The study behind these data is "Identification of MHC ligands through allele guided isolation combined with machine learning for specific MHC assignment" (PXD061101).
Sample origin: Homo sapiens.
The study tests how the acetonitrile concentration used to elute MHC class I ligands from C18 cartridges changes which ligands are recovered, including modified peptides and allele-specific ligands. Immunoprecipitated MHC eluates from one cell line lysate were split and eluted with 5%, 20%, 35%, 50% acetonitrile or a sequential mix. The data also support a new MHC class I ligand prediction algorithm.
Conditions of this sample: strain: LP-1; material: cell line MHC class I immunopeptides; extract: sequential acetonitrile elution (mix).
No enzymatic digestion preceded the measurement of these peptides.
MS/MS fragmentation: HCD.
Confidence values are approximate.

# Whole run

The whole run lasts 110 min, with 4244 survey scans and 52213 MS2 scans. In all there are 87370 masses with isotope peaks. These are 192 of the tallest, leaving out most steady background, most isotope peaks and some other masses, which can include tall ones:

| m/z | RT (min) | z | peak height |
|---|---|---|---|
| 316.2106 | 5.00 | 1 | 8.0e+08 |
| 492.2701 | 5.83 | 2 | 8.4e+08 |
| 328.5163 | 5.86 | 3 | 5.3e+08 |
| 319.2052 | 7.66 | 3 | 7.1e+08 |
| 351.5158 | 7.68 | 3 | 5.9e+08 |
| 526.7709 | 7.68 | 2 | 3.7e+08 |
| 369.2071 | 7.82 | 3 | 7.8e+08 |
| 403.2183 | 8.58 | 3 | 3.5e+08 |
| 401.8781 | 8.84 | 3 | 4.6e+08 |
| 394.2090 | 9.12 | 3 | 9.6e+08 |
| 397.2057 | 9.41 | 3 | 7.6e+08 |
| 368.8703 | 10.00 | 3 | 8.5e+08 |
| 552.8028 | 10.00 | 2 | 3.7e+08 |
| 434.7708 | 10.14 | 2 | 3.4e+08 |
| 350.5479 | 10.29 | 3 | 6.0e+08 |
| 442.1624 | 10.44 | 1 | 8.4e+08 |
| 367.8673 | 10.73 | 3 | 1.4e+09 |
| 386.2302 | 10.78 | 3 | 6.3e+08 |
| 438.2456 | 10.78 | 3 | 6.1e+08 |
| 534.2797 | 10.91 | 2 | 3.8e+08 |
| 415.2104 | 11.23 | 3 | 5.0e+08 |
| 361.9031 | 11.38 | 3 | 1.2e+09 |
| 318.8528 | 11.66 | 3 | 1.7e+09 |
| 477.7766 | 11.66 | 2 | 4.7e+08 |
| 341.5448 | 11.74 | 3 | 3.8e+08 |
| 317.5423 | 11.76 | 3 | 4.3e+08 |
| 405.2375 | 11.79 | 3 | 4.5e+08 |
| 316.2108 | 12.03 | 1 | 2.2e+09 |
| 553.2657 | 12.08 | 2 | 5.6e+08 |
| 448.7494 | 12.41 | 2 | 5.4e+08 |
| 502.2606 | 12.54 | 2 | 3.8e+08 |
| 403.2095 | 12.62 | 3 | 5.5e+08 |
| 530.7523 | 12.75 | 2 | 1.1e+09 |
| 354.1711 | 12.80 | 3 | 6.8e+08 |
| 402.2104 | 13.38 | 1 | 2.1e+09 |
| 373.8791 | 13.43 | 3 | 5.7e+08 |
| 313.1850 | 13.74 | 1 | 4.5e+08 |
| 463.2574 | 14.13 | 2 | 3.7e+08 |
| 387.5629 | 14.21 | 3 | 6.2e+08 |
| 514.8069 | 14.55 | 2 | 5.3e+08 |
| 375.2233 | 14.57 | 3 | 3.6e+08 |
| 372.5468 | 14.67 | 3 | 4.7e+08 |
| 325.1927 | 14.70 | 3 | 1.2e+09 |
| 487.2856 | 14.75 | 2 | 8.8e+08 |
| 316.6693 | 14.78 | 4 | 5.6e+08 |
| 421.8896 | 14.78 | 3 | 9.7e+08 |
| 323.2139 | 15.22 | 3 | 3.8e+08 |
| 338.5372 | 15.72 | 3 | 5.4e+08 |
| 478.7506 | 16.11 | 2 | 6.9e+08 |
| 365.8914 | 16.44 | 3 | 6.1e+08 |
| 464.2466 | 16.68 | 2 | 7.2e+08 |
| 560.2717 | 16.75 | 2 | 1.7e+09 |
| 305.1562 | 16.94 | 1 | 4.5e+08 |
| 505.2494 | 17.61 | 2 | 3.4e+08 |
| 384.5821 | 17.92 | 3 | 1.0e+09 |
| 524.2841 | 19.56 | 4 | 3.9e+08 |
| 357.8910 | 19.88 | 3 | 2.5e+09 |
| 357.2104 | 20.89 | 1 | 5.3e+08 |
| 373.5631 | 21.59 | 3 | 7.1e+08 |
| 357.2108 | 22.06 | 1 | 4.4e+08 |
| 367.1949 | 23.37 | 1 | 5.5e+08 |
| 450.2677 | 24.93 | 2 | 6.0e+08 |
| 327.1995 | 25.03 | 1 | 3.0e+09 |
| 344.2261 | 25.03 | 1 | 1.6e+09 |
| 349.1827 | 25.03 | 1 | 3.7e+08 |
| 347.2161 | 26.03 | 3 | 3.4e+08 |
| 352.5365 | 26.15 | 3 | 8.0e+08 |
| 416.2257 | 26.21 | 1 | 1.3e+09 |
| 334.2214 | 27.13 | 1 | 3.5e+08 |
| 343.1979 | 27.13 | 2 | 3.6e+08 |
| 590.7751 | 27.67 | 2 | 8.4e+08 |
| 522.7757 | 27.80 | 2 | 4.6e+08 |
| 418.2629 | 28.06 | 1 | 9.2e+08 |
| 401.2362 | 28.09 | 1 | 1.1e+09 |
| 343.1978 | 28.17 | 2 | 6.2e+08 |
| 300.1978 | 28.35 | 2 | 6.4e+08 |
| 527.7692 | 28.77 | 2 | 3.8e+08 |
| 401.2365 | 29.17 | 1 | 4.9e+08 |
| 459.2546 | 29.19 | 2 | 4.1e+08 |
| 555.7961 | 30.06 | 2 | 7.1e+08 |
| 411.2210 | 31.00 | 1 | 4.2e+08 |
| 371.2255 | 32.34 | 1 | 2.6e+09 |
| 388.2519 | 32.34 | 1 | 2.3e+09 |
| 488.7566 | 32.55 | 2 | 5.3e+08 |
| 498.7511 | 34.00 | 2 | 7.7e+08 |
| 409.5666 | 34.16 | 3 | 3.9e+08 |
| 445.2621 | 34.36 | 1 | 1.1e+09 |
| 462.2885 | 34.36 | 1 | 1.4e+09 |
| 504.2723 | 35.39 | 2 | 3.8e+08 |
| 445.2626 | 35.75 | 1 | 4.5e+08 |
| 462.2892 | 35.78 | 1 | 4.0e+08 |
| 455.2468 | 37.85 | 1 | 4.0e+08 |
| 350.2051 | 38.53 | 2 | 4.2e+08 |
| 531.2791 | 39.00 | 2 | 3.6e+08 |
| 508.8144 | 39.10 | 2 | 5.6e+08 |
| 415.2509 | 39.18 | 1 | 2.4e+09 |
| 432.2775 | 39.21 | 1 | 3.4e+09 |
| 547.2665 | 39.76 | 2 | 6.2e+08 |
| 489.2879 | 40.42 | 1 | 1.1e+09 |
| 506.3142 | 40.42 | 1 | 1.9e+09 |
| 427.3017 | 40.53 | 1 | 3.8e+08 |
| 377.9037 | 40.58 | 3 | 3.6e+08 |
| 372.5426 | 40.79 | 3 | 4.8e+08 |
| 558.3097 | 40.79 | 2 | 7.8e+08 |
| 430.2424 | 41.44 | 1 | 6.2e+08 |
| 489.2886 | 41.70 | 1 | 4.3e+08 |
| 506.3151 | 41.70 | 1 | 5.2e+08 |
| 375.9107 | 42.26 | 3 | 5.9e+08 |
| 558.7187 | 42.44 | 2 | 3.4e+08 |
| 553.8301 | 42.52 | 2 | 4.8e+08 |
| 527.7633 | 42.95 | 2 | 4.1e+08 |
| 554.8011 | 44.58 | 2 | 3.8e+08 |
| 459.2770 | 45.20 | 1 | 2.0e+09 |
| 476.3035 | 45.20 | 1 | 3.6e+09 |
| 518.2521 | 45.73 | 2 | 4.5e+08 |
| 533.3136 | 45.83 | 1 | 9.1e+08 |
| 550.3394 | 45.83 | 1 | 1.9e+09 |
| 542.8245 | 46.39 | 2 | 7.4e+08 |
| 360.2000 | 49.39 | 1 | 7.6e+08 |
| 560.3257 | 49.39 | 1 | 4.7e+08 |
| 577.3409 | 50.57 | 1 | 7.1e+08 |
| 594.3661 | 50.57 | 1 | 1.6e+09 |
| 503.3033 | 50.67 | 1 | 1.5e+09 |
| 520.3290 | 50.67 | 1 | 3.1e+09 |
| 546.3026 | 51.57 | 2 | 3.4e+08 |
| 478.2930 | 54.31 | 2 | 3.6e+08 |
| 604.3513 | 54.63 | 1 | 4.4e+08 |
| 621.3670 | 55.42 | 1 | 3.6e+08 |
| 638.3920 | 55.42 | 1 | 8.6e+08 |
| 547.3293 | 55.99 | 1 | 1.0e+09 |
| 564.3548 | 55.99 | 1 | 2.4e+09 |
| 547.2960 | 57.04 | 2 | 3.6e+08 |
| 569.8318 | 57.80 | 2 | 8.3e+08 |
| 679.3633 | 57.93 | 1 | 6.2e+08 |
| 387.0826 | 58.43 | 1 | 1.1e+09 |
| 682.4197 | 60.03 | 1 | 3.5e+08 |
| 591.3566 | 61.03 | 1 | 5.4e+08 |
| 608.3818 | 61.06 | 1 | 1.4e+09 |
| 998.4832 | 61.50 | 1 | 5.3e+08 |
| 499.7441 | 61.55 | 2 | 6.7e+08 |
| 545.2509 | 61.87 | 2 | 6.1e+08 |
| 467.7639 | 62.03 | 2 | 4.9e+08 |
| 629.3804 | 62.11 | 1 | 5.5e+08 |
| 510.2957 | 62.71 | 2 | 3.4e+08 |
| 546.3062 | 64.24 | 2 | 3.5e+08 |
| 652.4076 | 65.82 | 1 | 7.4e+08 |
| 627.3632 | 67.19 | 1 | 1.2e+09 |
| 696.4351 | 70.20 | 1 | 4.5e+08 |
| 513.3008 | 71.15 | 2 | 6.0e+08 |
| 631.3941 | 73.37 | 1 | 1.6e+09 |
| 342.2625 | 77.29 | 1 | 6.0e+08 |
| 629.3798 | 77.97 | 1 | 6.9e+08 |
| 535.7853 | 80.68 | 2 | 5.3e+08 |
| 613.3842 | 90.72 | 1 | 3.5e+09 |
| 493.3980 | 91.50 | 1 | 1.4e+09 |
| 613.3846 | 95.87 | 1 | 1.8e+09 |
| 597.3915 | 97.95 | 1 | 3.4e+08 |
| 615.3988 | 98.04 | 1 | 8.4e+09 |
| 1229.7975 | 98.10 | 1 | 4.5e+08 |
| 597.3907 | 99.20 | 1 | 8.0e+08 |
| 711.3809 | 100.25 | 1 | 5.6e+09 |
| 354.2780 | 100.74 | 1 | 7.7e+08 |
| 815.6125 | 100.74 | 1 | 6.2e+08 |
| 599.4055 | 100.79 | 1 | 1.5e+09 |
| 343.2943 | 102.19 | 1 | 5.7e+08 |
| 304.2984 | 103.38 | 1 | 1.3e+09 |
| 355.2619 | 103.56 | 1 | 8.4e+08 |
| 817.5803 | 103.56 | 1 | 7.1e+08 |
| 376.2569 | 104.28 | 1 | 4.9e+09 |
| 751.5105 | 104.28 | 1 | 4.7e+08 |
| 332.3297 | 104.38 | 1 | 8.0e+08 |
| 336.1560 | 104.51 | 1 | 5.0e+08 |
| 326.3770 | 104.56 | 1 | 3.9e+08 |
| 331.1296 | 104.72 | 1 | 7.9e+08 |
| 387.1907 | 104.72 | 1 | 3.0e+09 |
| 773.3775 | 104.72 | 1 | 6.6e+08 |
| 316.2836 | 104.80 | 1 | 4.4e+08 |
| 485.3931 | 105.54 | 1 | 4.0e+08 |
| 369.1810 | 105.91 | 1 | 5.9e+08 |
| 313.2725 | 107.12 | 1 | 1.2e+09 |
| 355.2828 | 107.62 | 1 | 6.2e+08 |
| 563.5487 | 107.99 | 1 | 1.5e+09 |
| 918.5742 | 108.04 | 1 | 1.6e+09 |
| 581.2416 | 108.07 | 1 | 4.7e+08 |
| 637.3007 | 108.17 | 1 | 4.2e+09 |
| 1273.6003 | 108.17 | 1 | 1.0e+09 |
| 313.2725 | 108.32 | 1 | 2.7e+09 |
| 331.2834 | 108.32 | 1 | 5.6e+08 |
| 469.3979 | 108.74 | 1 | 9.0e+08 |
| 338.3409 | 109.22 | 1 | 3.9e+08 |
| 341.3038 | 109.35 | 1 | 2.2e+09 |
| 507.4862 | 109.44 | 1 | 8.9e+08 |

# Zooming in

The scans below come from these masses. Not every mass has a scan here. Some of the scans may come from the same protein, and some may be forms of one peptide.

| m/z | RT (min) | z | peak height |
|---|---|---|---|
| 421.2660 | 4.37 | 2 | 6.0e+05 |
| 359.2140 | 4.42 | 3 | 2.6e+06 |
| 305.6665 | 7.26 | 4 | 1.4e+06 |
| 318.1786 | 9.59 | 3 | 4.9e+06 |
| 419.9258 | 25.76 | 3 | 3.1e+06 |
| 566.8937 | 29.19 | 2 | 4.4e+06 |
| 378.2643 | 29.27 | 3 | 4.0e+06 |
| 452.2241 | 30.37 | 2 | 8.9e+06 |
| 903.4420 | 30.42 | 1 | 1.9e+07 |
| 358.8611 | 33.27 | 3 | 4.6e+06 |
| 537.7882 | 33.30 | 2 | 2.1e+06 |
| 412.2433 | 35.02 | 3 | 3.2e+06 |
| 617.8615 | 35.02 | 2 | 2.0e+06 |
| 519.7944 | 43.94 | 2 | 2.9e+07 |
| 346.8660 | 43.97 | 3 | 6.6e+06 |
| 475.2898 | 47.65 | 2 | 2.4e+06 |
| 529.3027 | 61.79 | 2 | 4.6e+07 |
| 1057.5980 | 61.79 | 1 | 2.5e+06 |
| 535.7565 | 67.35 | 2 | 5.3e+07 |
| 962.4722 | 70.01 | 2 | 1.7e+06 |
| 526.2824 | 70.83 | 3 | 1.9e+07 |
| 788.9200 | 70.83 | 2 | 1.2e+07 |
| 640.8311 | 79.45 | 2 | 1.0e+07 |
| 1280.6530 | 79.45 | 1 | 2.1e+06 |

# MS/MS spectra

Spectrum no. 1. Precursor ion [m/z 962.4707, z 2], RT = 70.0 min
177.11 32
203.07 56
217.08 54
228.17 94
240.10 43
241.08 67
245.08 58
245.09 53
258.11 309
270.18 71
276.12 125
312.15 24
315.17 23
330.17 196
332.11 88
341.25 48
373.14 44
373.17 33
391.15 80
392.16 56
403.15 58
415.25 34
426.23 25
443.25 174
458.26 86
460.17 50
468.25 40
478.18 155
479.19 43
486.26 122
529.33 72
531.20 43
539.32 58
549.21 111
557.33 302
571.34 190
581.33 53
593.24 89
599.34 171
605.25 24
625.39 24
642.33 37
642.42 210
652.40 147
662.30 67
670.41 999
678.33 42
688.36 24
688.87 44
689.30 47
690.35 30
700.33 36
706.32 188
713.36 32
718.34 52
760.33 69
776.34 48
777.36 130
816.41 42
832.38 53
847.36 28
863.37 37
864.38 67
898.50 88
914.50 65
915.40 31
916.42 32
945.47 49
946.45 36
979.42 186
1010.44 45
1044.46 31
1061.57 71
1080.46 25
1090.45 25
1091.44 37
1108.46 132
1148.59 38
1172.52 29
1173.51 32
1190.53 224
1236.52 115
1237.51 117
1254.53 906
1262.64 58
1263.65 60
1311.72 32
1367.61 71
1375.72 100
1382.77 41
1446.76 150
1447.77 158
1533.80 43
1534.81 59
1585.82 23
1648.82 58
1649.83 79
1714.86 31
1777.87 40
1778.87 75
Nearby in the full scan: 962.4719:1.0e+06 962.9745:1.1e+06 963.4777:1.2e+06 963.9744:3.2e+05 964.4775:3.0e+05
Best hit: VKSEIIPM[Oxidation]FSNLASDEQ - confident, 99%
Fragment assignments: y2 at 276.12 | y3 at 391.15 | y4 at 478.18 | y5 at 549.21 | y6 at 662.30 | y7 at 776.34 | y8 at 863.37 | y9 at 1010.44 | y11 at 1254.53 | y12 at 1367.61 | b2 at 228.17 | b5 at 557.33 | b6 at 670.41 | b8 at 914.50 | b9 at 1061.57 | b10 at 1148.59 | b11 at 1262.64 | b12 at 1375.72 | b12 2+ at 688.36 | b13 at 1446.76 | b14 at 1533.80 | b15 at 1648.82 | b16 at 1777.87 | y2-H2O at 258.11 | y3-H2O at 373.14 | y4-H2O at 460.17 | y5-H2O at 531.20 | y11-CH4SO at 1190.53 | y11-H2O at 1236.52 | y11-NH3 at 1237.51 | b4-H2O at 426.23 | b5-H2O at 539.32 | b6-H2O at 652.40 | b12-CH4SO at 1311.72 | b13-CH4SO at 1382.77 | b15-NH3 2+ at 816.41 | a5 at 529.33 | a6 at 642.42 | int(SD) at 203.07 | int(SE) at 217.08 | int(DE) at 245.08 | int(PM[Oxidation]) at 245.09 | int(SEI-H2O) at 312.15 | int(SNL) at 315.17 | int(SEI) at 330.17 | int(SDE) at 332.11 | int(PM[Oxidation]F) at 392.16 | int(ASDE) at 403.15 | int(SEII) at 443.25 | int(KSEI) at 458.26 | int(PM[Oxidation]FSN) at 593.24 | int(PM[Oxidation]FSNL) at 706.32 | b11 13C at 1263.65 | b13 13C at 1447.77 | b14 13C at 1534.81 | b15 13C at 1649.83 | b16 13C at 1778.87

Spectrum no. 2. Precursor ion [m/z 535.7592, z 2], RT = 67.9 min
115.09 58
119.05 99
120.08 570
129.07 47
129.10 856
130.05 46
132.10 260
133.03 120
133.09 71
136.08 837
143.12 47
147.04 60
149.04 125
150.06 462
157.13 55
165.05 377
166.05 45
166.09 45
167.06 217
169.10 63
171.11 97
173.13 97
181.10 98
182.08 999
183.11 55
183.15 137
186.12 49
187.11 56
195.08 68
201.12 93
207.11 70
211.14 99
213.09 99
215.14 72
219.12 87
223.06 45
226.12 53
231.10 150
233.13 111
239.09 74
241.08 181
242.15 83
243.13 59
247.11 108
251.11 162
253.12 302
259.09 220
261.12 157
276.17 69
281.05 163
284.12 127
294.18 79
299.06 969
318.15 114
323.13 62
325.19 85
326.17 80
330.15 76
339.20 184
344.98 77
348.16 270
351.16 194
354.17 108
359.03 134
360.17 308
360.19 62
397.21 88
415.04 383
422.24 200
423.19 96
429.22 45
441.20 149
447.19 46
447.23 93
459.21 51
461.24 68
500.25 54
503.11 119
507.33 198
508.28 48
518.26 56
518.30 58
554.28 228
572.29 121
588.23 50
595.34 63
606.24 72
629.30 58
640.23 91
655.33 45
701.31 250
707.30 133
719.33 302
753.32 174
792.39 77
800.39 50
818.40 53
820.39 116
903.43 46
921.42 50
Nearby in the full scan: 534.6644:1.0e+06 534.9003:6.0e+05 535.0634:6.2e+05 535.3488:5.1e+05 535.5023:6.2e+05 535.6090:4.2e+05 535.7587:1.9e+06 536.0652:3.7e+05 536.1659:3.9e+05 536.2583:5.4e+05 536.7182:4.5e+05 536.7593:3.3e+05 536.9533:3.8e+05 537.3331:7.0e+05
Best hit: no confident match

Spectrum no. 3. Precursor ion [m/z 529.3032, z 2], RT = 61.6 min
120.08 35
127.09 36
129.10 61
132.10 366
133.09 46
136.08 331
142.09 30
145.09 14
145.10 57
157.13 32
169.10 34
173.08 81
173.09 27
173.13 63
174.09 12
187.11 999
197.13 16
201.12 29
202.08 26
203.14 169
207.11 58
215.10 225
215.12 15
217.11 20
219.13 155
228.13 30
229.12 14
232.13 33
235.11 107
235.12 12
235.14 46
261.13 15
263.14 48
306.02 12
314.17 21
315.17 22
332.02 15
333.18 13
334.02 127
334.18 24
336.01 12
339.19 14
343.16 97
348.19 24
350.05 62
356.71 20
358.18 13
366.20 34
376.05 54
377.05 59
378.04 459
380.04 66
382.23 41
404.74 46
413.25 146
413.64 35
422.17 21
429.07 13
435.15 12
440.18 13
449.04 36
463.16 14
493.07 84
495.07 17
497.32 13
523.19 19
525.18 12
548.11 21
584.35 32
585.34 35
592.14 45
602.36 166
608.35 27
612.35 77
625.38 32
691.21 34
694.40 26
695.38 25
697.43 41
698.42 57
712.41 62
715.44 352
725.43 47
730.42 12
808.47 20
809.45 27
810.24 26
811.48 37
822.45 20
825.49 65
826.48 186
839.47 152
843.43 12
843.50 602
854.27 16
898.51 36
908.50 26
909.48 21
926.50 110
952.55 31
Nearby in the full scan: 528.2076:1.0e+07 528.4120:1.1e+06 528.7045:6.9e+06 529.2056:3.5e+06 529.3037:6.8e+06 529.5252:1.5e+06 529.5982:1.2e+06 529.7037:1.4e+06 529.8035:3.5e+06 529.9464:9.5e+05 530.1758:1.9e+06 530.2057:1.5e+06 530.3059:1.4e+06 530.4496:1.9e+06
Best hit: DVQLRLNSI - confident, 99%
Fragment assignments: y1 at 132.10 | y2 at 219.13 | y3 at 333.18 | y5 at 602.36 | y6 at 715.44 | y7 at 843.50 | b2 at 215.10 | b3 at 343.16 | b5 at 612.35 | b6 at 725.43 | b7 at 839.47 | b8 at 926.50 | y2-H2O at 201.12 | y5-H2O at 584.35 | y5-NH3 at 585.34 | y6-H2O at 697.43 | y6-NH3 at 698.42 | y7-H2O at 825.49 | y7-NH3 at 826.48 | y7-H2O 2+ at 413.25 | b7-NH3 at 822.45 | b8-H2O at 908.50 | b8-NH3 at 909.48 | a2 at 187.11 | a3 at 315.17 | a7 at 811.48 | a8 at 898.51 | int(NS-CO) at 174.09 | int(NS) at 202.08 | int(VQ) at 228.13 | int(VQLR) at 497.32

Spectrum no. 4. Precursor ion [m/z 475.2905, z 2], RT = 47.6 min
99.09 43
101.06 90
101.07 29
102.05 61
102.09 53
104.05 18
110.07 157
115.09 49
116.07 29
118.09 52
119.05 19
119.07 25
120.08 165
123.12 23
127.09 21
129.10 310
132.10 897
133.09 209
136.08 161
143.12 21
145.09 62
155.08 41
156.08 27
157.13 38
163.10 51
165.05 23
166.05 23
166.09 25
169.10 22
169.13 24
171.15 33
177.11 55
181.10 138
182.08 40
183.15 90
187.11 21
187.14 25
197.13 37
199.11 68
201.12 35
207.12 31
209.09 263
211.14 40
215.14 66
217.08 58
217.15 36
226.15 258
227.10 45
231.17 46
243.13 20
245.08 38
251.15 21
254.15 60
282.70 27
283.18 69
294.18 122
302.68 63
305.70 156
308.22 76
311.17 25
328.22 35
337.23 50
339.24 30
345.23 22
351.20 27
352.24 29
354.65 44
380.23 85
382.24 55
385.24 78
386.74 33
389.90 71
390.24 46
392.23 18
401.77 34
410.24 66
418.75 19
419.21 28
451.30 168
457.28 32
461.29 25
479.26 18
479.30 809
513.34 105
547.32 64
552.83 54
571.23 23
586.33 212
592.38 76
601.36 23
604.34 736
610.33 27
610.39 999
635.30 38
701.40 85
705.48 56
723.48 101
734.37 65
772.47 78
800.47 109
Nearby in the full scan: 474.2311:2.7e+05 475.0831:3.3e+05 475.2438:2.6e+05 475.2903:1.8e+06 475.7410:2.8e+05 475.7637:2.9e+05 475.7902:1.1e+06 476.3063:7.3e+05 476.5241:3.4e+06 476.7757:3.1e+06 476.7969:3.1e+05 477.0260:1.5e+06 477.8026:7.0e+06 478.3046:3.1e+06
Best hit: EPIPKGPVL - confident, 99%
Fragment assignments: y1 at 132.10 | y2 at 231.17 | y3 at 328.22 | y4 at 385.24 | y5 at 513.34 | y6 at 610.39 | y6 2+ at 305.70 | y7 at 723.48 | b2 at 227.10 | b2-H2O at 209.09 | b5-H2O at 547.32 | b6-H2O at 604.34 | b6-H2O 2+ at 302.68 | b7-H2O at 701.40 | b7-H2O 2+ at 351.20 | b8-H2O at 800.47 | a1 at 102.05 | a2 at 199.11 | int(GP-CO) at 127.09 | int(GP) at 155.08 | int(PV-CO) at 169.13 | int(PI-CO) at 183.15 | int(PV) at 197.13 | int(PI) at 211.14 | int(PK) at 226.15 | int(GPV) at 254.15 | int(PKG) at 283.18 | int(IPK) at 339.24 | int(PKGP) at 380.23 | int(KGPV) at 382.24 | int(PKGPV) at 479.30

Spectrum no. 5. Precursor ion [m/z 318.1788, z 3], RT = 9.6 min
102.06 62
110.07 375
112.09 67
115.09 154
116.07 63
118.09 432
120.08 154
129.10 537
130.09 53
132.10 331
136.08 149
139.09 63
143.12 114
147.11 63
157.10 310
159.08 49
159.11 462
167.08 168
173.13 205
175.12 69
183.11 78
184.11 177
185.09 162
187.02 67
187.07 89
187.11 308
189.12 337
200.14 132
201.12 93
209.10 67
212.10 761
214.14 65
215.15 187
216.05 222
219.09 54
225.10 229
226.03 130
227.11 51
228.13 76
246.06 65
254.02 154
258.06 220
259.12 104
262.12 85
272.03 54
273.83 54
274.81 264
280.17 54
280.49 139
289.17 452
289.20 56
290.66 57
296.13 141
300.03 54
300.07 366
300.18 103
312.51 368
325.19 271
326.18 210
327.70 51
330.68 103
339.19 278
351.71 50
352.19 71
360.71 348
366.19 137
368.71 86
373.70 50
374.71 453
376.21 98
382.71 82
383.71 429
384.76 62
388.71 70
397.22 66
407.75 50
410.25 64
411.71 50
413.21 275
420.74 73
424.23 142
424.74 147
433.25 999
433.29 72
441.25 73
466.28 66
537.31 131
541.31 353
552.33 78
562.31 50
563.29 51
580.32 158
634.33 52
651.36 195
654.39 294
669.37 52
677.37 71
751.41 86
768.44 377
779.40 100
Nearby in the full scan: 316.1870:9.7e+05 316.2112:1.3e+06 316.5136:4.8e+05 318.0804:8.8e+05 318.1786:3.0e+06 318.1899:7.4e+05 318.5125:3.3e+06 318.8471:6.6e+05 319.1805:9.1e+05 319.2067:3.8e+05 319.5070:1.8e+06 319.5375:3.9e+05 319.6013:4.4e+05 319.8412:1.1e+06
Best hit: SPNLKSHAV - confident, 99%
Fragment assignments: y1 at 118.09 | y2 at 189.12 | y3 at 326.18 | y4 at 413.21 | y5 at 541.31 | y6 at 654.39 | y6 2+ at 327.70 | y7 at 768.44 | y8 2+ at 433.25 | y8 3+ at 289.17 | b2 at 185.09 | b7 2+ at 382.71 | y7-NH3 at 751.41 | y7-NH3 2+ at 376.21 | y8-NH3 2+ at 424.74 | b2-H2O at 167.08 | b7-H2O 2+ at 373.70 | a2 at 157.10 | precursor-NH3 3+ at 312.51 | int(SHA) at 296.13 | int(KSHA) at 424.23 | int(LKSH) at 466.28 | int(PNLKSH) at 677.37 | immonium H at 110.07

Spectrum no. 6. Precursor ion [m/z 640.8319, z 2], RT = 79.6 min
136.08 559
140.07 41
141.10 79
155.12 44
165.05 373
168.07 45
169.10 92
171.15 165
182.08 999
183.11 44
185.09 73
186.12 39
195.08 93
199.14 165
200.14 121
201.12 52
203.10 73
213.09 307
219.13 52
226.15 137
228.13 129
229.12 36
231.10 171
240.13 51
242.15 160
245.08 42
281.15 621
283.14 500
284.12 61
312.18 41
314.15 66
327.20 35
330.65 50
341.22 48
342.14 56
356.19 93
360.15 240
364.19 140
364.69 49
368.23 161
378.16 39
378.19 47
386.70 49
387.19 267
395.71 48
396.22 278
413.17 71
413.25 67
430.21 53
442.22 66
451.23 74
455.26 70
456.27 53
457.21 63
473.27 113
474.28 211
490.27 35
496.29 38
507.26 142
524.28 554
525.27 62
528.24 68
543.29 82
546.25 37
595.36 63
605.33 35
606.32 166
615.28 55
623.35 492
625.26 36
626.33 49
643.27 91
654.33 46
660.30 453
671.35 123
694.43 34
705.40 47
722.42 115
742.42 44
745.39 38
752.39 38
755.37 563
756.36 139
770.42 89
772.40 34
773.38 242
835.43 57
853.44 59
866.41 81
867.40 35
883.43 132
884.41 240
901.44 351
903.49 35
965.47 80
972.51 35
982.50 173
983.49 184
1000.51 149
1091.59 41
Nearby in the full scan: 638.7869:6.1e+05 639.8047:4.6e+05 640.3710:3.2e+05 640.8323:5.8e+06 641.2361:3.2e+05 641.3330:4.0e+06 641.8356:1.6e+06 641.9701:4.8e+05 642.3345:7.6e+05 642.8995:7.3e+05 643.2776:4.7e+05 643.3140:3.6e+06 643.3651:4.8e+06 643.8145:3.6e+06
Best hit: ETFPANIQVVY - confident, 99%
Fragment assignments: y1 at 182.08 | y2 at 281.15 | y8 at 903.49 | b2 at 231.10 | b3 at 378.16 | b5 at 546.25 | b6 at 660.30 | b7 at 773.38 | b8 at 901.44 | b9 at 1000.51 | y4-H2O at 490.27 | b2-H2O at 213.09 | b3-H2O at 360.15 | b4-H2O at 457.21 | b5-H2O at 528.24 | b6-NH3 at 643.27 | b7-H2O at 755.37 | b7-NH3 at 756.36 | b8-H2O at 883.43 | b8-NH3 at 884.41 | b9-H2O at 982.50 | b9-NH3 at 983.49 | a2 at 203.10 | a7 at 745.39 | a9 at 972.51 | int(PA-CO) at 141.10 | int(PA) at 169.10 | int(VV-CO) at 171.15 | int(VV) at 199.14 | int(NI-CO) at 200.14 | int(NI) at 228.13 | int(IQ) at 242.15 | int(PAN) at 283.14 | int(QVV) at 327.20 | int(IQV) at 341.22 | int(NIQ) at 356.19 | int(PANI) at 396.22 | int(FPAN) at 430.21 | int(NIQV) at 455.26 | int(PANIQ) at 524.28 | int(PANIQV) at 623.35 | immonium Y at 136.08

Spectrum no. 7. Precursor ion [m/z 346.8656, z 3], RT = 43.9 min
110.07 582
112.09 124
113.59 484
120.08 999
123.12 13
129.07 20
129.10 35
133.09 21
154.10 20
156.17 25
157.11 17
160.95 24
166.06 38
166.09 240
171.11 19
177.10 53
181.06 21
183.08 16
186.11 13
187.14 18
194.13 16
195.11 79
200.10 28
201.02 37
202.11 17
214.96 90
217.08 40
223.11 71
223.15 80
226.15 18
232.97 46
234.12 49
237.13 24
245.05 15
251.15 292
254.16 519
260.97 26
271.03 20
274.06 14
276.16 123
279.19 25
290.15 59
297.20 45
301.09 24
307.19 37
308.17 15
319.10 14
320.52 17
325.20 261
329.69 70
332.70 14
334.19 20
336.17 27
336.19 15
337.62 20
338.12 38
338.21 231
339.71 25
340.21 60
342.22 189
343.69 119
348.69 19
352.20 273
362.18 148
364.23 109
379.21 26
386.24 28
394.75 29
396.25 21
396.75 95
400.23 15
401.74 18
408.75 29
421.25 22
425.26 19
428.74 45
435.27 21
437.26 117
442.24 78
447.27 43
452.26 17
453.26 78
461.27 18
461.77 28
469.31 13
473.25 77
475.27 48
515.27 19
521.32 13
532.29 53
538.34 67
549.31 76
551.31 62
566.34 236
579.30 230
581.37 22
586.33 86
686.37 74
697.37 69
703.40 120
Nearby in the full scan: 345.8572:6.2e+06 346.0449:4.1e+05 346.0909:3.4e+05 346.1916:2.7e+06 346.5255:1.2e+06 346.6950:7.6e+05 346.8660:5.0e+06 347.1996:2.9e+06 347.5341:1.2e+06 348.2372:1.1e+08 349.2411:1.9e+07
Best hit: RPAQLHIGF - confident, 99%
Fragment assignments: y1 at 166.09 | y2 at 223.11 | y3 at 336.19 | y4 at 473.25 | y5 at 586.33 | b2 at 254.16 | b3 at 325.20 | b4 at 453.26 | b5 at 566.34 | b6 at 703.40 | b6 2+ at 352.20 | b7 2+ at 408.75 | b8 2+ at 437.26 | y6-NH3 at 697.37 | b2-NH3 at 237.13 | b3-H2O at 307.19 | b3-NH3 at 308.17 | b3-H2O 2+ at 154.10 | b5-NH3 at 549.31 | b6-NH3 at 686.37 | b6-NH3 2+ at 343.69 | b7-NH3 2+ at 400.23 | b8-NH3 2+ at 428.74 | a3 at 297.20 | a4 at 425.26 | a5 at 538.34 | int(IG) at 171.11 | int(AQ) at 200.10 | int(LH-CO) at 223.15 | int(LH) at 251.15 | int(LHI) at 364.23 | int(QLH) at 379.21 | int(LHIG) at 421.25 | immonium H at 110.07 | immonium R-NH3 at 112.09 | immonium F at 120.08

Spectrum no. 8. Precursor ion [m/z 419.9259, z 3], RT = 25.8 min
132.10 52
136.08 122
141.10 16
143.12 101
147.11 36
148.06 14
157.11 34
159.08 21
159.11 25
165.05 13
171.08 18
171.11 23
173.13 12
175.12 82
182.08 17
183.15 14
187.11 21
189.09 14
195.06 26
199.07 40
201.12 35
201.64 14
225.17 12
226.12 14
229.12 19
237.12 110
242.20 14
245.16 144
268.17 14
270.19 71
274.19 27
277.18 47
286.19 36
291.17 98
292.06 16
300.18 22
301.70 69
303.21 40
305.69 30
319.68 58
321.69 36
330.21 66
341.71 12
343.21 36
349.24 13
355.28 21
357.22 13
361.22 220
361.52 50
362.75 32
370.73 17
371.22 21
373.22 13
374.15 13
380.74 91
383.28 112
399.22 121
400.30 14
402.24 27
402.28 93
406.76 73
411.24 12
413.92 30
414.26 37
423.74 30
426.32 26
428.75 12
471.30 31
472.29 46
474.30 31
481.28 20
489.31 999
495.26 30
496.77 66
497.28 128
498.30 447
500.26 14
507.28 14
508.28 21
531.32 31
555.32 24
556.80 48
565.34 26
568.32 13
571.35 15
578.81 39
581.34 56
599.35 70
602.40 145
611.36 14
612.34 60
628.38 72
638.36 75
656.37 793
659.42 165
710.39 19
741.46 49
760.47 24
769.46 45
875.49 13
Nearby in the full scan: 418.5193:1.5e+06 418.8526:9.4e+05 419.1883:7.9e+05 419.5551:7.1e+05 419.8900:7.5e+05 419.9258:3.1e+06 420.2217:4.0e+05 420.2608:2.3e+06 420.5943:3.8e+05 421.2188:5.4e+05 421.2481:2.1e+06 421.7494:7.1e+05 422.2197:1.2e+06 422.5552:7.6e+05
Best hit: RILDTGISVRK - confident, 99%
Fragment assignments: y1 at 147.11 | y2 at 303.21 | y3 at 402.28 | y3 2+ at 201.64 | y4 at 489.31 | y4 2+ at 245.16 | y5 at 602.40 | y5 2+ at 301.70 | y6 at 659.42 | y6 2+ at 330.21 | y7 at 760.47 | y7 2+ at 380.74 | y8 at 875.49 | b2 at 270.19 | b3 at 383.28 | b4 at 498.30 | b5 at 599.35 | b5 2+ at 300.18 | b6 at 656.37 | b7 at 769.46 | b8 2+ at 428.75 | y2-NH3 at 286.19 | y4-H2O at 471.30 | y4-NH3 at 472.29 | b4-NH3 at 481.28 | b5-H2O at 581.34 | b5-H2O 2+ at 291.17 | b6-H2O at 638.36 | b6-H2O 2+ at 319.68 | a2 at 242.20 | a3 at 355.28 | a5 at 571.35 | a6 at 628.38 | a7 at 741.46 | precursor-H2O 3+ at 413.92 | int(GI-CO) at 143.12 | int(TG) at 159.08 | int(SV-CO) at 159.11 | int(GI) at 171.11 | int(IS-CO) at 173.13 | int(SV) at 187.11 | int(IS) at 201.12 | int(LD) at 229.12 | int(SVR) at 343.21 | precursor-H2O 3+ 13C at 414.26

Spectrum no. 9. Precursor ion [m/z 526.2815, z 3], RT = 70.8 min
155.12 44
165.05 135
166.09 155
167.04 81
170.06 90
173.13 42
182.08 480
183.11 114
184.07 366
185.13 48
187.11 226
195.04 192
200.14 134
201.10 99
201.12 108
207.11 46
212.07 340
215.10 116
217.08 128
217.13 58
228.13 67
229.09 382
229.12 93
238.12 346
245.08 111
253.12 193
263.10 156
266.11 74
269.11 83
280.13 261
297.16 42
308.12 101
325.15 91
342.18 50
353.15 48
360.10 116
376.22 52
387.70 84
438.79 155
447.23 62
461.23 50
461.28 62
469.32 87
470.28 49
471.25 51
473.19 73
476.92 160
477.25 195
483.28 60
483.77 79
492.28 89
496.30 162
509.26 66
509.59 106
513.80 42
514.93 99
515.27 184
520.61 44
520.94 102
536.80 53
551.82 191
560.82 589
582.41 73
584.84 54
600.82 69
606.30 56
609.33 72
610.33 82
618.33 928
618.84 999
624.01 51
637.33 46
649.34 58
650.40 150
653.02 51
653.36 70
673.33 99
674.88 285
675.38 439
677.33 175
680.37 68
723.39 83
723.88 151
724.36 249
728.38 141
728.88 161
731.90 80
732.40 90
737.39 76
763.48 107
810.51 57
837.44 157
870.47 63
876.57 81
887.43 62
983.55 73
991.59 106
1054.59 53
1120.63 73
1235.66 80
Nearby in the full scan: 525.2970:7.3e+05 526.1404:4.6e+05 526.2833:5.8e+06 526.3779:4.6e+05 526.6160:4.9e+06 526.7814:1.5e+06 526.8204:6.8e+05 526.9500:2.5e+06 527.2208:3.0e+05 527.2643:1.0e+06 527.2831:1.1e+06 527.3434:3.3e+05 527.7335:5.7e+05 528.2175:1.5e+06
Best hit: NNLDEDLIRKLAY - confident, 99%
Fragment assignments: y1 at 182.08 | y2 at 253.12 | y5 at 650.40 | y6 at 763.48 | y7 at 876.57 | y7 2+ at 438.79 | y8 at 991.59 | y8 2+ at 496.30 | y9 at 1120.63 | y9 2+ at 560.82 | y10 at 1235.66 | y10 2+ at 618.33 | y11 2+ at 674.88 | y12 2+ at 731.90 | b2 at 229.09 | b3 at 342.18 | y9-H2O 2+ at 551.82 | y10-H2O 2+ at 609.33 | y12-NH3 2+ at 723.39 | b2-NH3 at 212.07 | b3-NH3 at 325.15 | a2 at 201.10 | precursor-NH3 3+ at 520.61 | int(DED) at 360.10 | int(RKLA) at 469.32 | int(LDED) at 473.19 | y10 2+ 13C at 618.84 | y11 2+ 13C at 675.38 | y12 2+ 13C at 732.40

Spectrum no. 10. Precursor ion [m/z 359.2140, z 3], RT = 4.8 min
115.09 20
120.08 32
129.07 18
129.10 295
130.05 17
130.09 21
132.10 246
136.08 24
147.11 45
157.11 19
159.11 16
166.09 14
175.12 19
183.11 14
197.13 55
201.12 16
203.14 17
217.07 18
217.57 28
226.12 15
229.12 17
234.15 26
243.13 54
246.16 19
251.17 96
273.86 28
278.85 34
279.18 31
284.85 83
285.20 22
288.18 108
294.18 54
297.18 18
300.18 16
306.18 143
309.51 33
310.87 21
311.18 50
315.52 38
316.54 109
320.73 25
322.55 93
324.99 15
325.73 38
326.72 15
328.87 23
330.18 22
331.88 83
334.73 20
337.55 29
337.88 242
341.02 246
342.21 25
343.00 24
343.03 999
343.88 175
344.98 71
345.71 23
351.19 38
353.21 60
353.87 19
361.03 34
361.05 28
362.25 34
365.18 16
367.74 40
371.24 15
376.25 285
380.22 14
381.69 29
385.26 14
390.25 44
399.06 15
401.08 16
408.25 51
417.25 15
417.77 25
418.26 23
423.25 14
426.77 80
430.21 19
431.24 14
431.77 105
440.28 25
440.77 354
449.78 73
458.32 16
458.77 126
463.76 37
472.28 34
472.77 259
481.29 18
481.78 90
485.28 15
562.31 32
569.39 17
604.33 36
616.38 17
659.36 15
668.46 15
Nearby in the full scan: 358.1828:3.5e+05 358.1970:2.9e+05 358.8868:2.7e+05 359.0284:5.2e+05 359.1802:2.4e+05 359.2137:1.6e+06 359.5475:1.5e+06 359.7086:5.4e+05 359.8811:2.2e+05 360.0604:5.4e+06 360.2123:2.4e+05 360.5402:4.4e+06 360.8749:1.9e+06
Best hit: GVRKKVM[Oxidation]EL - probable, 90%
Fragment assignments: y1 at 132.10 | b5 at 569.39 | b5 2+ at 285.20 | b6 at 668.46 | b6 2+ at 334.73 | b7 2+ at 408.25 | b8 2+ at 472.77 | y2-H2O at 243.13 | b6-H2O 2+ at 325.73 | b8-H2O 2+ at 463.76 | a2 at 129.10 | precursor-H2O 3+ at 353.21

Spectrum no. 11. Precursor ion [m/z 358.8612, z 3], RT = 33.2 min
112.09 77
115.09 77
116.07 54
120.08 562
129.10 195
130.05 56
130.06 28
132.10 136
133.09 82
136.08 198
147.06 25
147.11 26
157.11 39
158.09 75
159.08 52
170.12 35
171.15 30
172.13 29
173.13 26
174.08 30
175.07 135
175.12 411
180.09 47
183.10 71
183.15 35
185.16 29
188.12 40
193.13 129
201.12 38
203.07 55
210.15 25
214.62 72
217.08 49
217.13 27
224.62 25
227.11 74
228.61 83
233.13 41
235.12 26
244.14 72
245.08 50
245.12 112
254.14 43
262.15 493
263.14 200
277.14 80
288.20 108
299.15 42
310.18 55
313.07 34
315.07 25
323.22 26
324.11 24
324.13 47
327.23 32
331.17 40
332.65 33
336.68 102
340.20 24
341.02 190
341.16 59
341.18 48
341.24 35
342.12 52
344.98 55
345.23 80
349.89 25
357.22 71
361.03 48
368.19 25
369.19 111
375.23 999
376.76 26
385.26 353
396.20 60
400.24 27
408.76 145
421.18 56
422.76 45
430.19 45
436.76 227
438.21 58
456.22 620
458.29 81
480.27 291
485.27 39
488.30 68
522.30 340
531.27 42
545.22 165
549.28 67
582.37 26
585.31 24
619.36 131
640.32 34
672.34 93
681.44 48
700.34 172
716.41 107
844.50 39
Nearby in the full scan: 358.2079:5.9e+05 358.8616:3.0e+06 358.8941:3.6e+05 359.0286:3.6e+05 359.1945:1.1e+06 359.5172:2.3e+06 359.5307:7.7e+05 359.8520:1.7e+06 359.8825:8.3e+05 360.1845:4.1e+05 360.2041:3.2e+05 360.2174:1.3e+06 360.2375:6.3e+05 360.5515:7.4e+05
Best hit: DSRPPFLSR - confident, 99%
Fragment assignments: y1 at 175.12 | y2 at 262.15 | y3 at 375.23 | y3 2+ at 188.12 | y4 at 522.30 | y5 at 619.36 | y5 2+ at 310.18 | y6 at 716.41 | y7 2+ at 436.76 | y8 2+ at 480.27 | b2 at 203.07 | b3 2+ at 180.09 | b4 at 456.22 | b4 2+ at 228.61 | b5 2+ at 277.14 | b6 at 700.34 | y1-H2O at 157.11 | y1-NH3 at 158.09 | y2-H2O at 244.14 | y2-NH3 at 245.12 | y3-H2O at 357.22 | b3-H2O at 341.16 | b4-H2O at 438.21 | a2 at 175.07 | a3 at 331.17 | a6 at 672.34 | int(LS-CO) at 173.13 | int(LS) at 201.12 | immonium R-NH3 at 112.09 | immonium F at 120.08

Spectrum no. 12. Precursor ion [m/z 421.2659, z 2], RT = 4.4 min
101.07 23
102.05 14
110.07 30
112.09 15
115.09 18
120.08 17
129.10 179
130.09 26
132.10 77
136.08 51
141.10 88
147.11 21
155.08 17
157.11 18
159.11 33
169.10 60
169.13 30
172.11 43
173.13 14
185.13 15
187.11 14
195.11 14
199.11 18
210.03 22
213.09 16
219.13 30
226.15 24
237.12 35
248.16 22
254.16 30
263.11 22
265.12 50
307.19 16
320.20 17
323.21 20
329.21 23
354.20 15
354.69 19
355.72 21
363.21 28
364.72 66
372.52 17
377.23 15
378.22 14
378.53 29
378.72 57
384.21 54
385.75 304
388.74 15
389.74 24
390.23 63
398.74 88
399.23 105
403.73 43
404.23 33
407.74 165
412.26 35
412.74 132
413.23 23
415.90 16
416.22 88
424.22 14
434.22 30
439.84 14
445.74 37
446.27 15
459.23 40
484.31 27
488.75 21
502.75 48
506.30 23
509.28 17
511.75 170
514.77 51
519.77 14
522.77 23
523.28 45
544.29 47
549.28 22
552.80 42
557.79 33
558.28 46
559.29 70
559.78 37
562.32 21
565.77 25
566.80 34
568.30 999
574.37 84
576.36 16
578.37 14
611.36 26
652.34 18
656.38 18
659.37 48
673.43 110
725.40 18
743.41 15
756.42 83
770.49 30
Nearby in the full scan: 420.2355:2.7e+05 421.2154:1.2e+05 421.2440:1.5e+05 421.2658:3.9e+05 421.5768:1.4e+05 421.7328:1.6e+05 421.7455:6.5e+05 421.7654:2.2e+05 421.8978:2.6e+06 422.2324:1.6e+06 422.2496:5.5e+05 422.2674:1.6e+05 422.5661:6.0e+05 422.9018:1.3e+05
Best hit: APVKRASL - confident, 99%
Fragment assignments: y1 at 132.10 | y2 at 219.13 | y4 at 446.27 | y5 at 574.37 | y6 at 673.43 | y7 at 770.49 | y7 2+ at 385.75 | b2 at 169.10 | b7 2+ at 355.72 | a2 at 141.10 | precursor-H2O 2+ at 412.26 | immonium R-NH3 at 112.09

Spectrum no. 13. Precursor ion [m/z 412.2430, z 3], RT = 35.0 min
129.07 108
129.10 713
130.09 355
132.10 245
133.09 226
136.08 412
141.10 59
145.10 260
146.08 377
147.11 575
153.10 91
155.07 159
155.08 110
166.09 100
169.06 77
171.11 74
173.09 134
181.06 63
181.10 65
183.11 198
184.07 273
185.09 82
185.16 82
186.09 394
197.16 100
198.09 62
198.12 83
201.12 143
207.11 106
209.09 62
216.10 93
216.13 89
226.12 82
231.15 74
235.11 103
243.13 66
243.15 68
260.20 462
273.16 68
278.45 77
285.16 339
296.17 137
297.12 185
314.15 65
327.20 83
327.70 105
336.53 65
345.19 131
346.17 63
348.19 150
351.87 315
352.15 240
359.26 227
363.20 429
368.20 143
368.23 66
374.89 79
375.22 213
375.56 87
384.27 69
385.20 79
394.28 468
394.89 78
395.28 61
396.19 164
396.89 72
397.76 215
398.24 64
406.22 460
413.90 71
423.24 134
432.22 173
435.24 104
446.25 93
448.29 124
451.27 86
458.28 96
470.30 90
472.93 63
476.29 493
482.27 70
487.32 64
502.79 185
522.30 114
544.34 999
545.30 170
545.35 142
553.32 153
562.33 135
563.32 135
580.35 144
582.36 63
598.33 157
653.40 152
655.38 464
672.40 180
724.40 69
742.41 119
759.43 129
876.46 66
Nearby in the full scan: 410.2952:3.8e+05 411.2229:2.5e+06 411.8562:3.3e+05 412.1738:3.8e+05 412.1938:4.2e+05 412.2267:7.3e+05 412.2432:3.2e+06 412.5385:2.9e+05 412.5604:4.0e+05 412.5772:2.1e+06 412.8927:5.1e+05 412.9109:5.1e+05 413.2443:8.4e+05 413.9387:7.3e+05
Best hit: KSFLSQGQVLK - confident, 99%
Fragment assignments: y1 at 147.11 | y2 at 260.20 | y3 at 359.26 | y4 at 487.32 | y5 at 544.34 | y6 at 672.40 | y7 at 759.43 | b2 at 216.13 | b3 at 363.20 | b4 at 476.29 | b5 at 563.32 | b8 at 876.46 | y1-H2O at 129.10 | y1-NH3 at 130.09 | y4-NH3 at 470.30 | y6-NH3 at 655.38 | y7-NH3 at 742.41 | b2-H2O at 198.12 | b3-H2O at 345.19 | b3-NH3 at 346.17 | b4-H2O at 458.28 | b5-H2O at 545.30 | b5-H2O 2+ at 273.16 | a4 at 448.29 | int(GQV) at 285.16 | int(QGQ) at 314.15 | int(SFL) at 348.19 | int(GQVL) at 398.24

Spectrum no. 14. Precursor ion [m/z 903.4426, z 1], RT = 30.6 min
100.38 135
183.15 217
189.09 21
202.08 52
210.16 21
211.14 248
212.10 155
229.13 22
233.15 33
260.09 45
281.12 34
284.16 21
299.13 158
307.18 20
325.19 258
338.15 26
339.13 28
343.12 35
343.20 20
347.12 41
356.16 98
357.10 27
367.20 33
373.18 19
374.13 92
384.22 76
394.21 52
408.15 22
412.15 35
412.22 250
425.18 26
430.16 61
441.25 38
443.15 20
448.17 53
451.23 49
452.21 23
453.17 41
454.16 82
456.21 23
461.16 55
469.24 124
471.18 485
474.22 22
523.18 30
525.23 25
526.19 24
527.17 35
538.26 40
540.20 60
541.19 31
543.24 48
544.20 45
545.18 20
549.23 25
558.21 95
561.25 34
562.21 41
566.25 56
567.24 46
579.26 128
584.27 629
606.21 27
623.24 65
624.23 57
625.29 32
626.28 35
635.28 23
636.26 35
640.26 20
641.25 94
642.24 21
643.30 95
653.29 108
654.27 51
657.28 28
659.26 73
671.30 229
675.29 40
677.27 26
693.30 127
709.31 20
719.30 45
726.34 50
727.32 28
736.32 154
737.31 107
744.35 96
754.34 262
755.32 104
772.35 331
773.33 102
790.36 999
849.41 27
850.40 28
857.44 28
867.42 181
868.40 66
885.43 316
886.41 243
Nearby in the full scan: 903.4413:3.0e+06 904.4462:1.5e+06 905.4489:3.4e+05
Best hit: LPNSGDSTL - confident, 99%
Fragment assignments: y2 at 233.15 | y6 at 579.26 | y7 at 693.30 | y8 at 790.36 | b2 at 211.14 | b3 at 325.19 | b4 at 412.22 | b5 at 469.24 | b6 at 584.27 | b7 at 671.30 | b8 at 772.35 | y5-H2O at 474.22 | y6-H2O at 561.25 | y7-H2O at 675.29 | y8-NH3 at 773.33 | b4-H2O at 394.21 | b5-H2O at 451.23 | b5-NH3 at 452.21 | b6-H2O at 566.25 | b6-NH3 at 567.24 | b7-H2O at 653.29 | b7-NH3 at 654.27 | b8-H2O at 754.34 | b8-NH3 at 755.32 | a2 at 183.15 | a4 at 384.22 | a5 at 441.25 | a7 at 643.30 | a8 at 744.35 | precursor-H2O at 885.43 | precursor-NH3 at 886.41 | int(ST) at 189.09 | int(NS) at 202.08 | int(PN) at 212.10 | int(SGD) at 260.09 | int(PNS-H2O) at 281.12 | int(PNS) at 299.13 | int(SGDS) at 347.12 | int(PNSG) at 356.16 | int(NSGD) at 374.13 | int(PNSGD) at 471.18 | int(PNSGDS) at 558.21

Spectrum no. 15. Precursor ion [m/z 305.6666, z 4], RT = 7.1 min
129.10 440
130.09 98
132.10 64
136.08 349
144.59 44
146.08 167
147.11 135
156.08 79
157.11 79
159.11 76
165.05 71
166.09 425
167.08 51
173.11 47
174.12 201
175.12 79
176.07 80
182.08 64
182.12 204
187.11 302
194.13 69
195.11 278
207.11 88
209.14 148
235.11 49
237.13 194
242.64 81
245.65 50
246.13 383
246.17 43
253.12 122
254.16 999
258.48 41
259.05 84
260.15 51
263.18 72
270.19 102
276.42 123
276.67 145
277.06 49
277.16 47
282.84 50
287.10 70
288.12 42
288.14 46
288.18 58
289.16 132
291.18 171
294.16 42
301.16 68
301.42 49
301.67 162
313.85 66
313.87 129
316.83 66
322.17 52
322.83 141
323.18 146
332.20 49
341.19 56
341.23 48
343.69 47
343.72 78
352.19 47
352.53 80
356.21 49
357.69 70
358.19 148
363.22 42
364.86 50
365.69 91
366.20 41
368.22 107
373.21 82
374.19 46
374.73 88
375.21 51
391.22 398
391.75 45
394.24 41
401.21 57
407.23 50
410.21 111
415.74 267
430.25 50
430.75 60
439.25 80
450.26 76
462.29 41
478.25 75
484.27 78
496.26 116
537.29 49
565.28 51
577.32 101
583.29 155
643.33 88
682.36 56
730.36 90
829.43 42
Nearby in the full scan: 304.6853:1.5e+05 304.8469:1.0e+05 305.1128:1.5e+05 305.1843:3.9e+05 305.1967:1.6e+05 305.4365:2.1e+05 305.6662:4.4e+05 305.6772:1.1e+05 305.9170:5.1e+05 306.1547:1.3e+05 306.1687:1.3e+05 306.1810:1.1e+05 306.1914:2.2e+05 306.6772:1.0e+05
Best hit: RPHVSPRHSF - confident, 99%
Fragment assignments: y1 at 166.09 | y2 at 253.12 | y5 at 643.33 | y5 2+ at 322.17 | y6 at 730.36 | y6 2+ at 365.69 | y7 at 829.43 | y8 3+ at 322.83 | b2 at 254.16 | b3 at 391.22 | b4 2+ at 245.65 | b5 at 577.32 | b5 2+ at 289.16 | b7 2+ at 415.74 | b8 2+ at 484.27 | b8 3+ at 323.18 | b9 3+ at 352.19 | y2-H2O at 235.11 | b2-NH3 at 237.13 | b3-H2O at 373.21 | b3-NH3 at 374.19 | b3-H2O 2+ at 187.11 | b7-NH3 2+ at 407.23 | a3 at 363.22 | precursor-H2O 4+ at 301.16 | int(SPR) at 341.19 | int(SPRH) at 478.25 | precursor-H2O 4+ 13C at 301.42

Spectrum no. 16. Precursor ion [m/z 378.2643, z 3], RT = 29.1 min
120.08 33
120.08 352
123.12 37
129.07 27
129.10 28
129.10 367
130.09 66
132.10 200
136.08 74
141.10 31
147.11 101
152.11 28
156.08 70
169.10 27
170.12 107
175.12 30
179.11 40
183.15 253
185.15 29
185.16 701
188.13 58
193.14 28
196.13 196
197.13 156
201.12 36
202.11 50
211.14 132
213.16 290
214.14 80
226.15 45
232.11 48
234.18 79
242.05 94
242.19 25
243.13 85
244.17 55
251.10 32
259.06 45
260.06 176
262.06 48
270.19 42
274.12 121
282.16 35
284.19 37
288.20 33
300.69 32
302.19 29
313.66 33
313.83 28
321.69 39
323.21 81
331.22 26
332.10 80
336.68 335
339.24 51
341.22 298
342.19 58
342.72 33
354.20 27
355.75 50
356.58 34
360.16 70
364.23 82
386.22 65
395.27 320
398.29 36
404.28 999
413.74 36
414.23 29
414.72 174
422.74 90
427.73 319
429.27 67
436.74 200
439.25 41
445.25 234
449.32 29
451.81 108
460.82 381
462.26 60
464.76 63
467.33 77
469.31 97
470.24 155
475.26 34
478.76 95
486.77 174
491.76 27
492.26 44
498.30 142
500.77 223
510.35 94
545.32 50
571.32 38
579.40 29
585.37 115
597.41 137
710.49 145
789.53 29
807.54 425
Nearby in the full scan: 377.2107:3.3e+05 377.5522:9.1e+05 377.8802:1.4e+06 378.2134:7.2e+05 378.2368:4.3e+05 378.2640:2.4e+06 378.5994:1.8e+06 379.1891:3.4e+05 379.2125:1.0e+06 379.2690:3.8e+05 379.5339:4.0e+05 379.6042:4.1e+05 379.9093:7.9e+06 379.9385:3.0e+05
Best hit: IVLPLKKPPK - confident, 99%
Fragment assignments: y1 at 147.11 | y2 at 244.17 | y3 at 341.22 | y4 at 469.31 | y5 at 597.41 | y6 at 710.49 | y6 2+ at 355.75 | y7 at 807.54 | y7 2+ at 404.28 | y8 2+ at 460.82 | y9 2+ at 510.35 | b2 at 213.16 | y1-H2O at 129.10 | y1-NH3 at 130.09 | y2-H2O at 226.15 | y3-H2O at 323.21 | a2 at 185.16 | int(PLK) at 339.24 | int(PLKK) at 467.33

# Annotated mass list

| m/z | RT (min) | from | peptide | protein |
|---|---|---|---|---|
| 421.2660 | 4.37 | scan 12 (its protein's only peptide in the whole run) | APVKRASL | FXR2 (rests on one peptide) |
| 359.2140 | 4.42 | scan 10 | GVRKKVM[Oxidation]EL | ECPAS |
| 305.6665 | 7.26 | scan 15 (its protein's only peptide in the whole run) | RPHVSPRHSF | RELB (rests on one peptide) |
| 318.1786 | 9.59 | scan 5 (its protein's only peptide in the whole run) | SPNLKSHAV | FAM91A1 (rests on one peptide) |
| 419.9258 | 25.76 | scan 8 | RILDTGISVRK | NIPBL |
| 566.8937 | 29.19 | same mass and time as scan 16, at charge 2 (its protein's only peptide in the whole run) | IVLPLKKPPK | SEC31A (rests on one peptide) |
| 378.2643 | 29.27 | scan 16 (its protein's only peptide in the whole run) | IVLPLKKPPK | SEC31A (rests on one peptide) |
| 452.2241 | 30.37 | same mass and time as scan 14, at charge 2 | LPNSGDSTL | DCAF8 |
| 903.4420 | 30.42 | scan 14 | LPNSGDSTL | DCAF8 |
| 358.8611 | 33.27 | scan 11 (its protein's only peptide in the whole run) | DSRPPFLSR | PKN1 (rests on one peptide) |
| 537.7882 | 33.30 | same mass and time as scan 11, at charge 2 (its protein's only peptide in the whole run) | DSRPPFLSR | PKN1 (rests on one peptide) |
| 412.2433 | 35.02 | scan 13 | KSFLSQGQVLK | ATP5PO |
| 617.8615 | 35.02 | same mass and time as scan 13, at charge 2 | KSFLSQGQVLK | ATP5PO |
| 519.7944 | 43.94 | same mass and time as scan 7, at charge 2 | RPAQLHIGF | UBA1 |
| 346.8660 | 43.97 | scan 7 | RPAQLHIGF | UBA1 |
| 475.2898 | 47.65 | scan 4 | EPIPKGPVL | NRM |
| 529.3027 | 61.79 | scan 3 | DVQLRLNSI | PPP2R1A (or a close relative) |
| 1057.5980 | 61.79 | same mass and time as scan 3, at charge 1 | DVQLRLNSI | PPP2R1A (or a close relative) |
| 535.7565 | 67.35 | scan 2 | not assigned | - |
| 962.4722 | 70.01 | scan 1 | VKSEIIPM[Oxidation]FSNLASDEQ | PPP2R1A |
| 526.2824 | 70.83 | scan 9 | NNLDEDLIRKLAY | UBA1 |
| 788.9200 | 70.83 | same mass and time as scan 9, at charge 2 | NNLDEDLIRKLAY | UBA1 |
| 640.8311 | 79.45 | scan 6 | ETFPANIQVVY | ECPAS |
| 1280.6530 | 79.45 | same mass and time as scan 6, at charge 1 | ETFPANIQVVY | ECPAS |

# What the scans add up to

- Scans 1 and 3: 2 peptides of Serine/threonine-protein phosphatase 2A 65 kDa regulatory subunit A alpha isoform (PPP2R1A, P30153). These scans cover residues 24-32 and 201-217 of its 589 residues. 1 of the peptides could also come from a close relative.
- Scans 6 and 10: 2 peptides of Proteasome adapter and scaffold protein ECM29 (ECPAS, Q5VYK3). These scans cover residues 53-61 and 349-359 of its 1845 residues.
- Scans 7 and 9: 2 peptides of Ubiquitin-like modifier-activating enzyme 1 (UBA1, P22314). These scans cover residues 325-333 and 376-388 of its 1058 residues.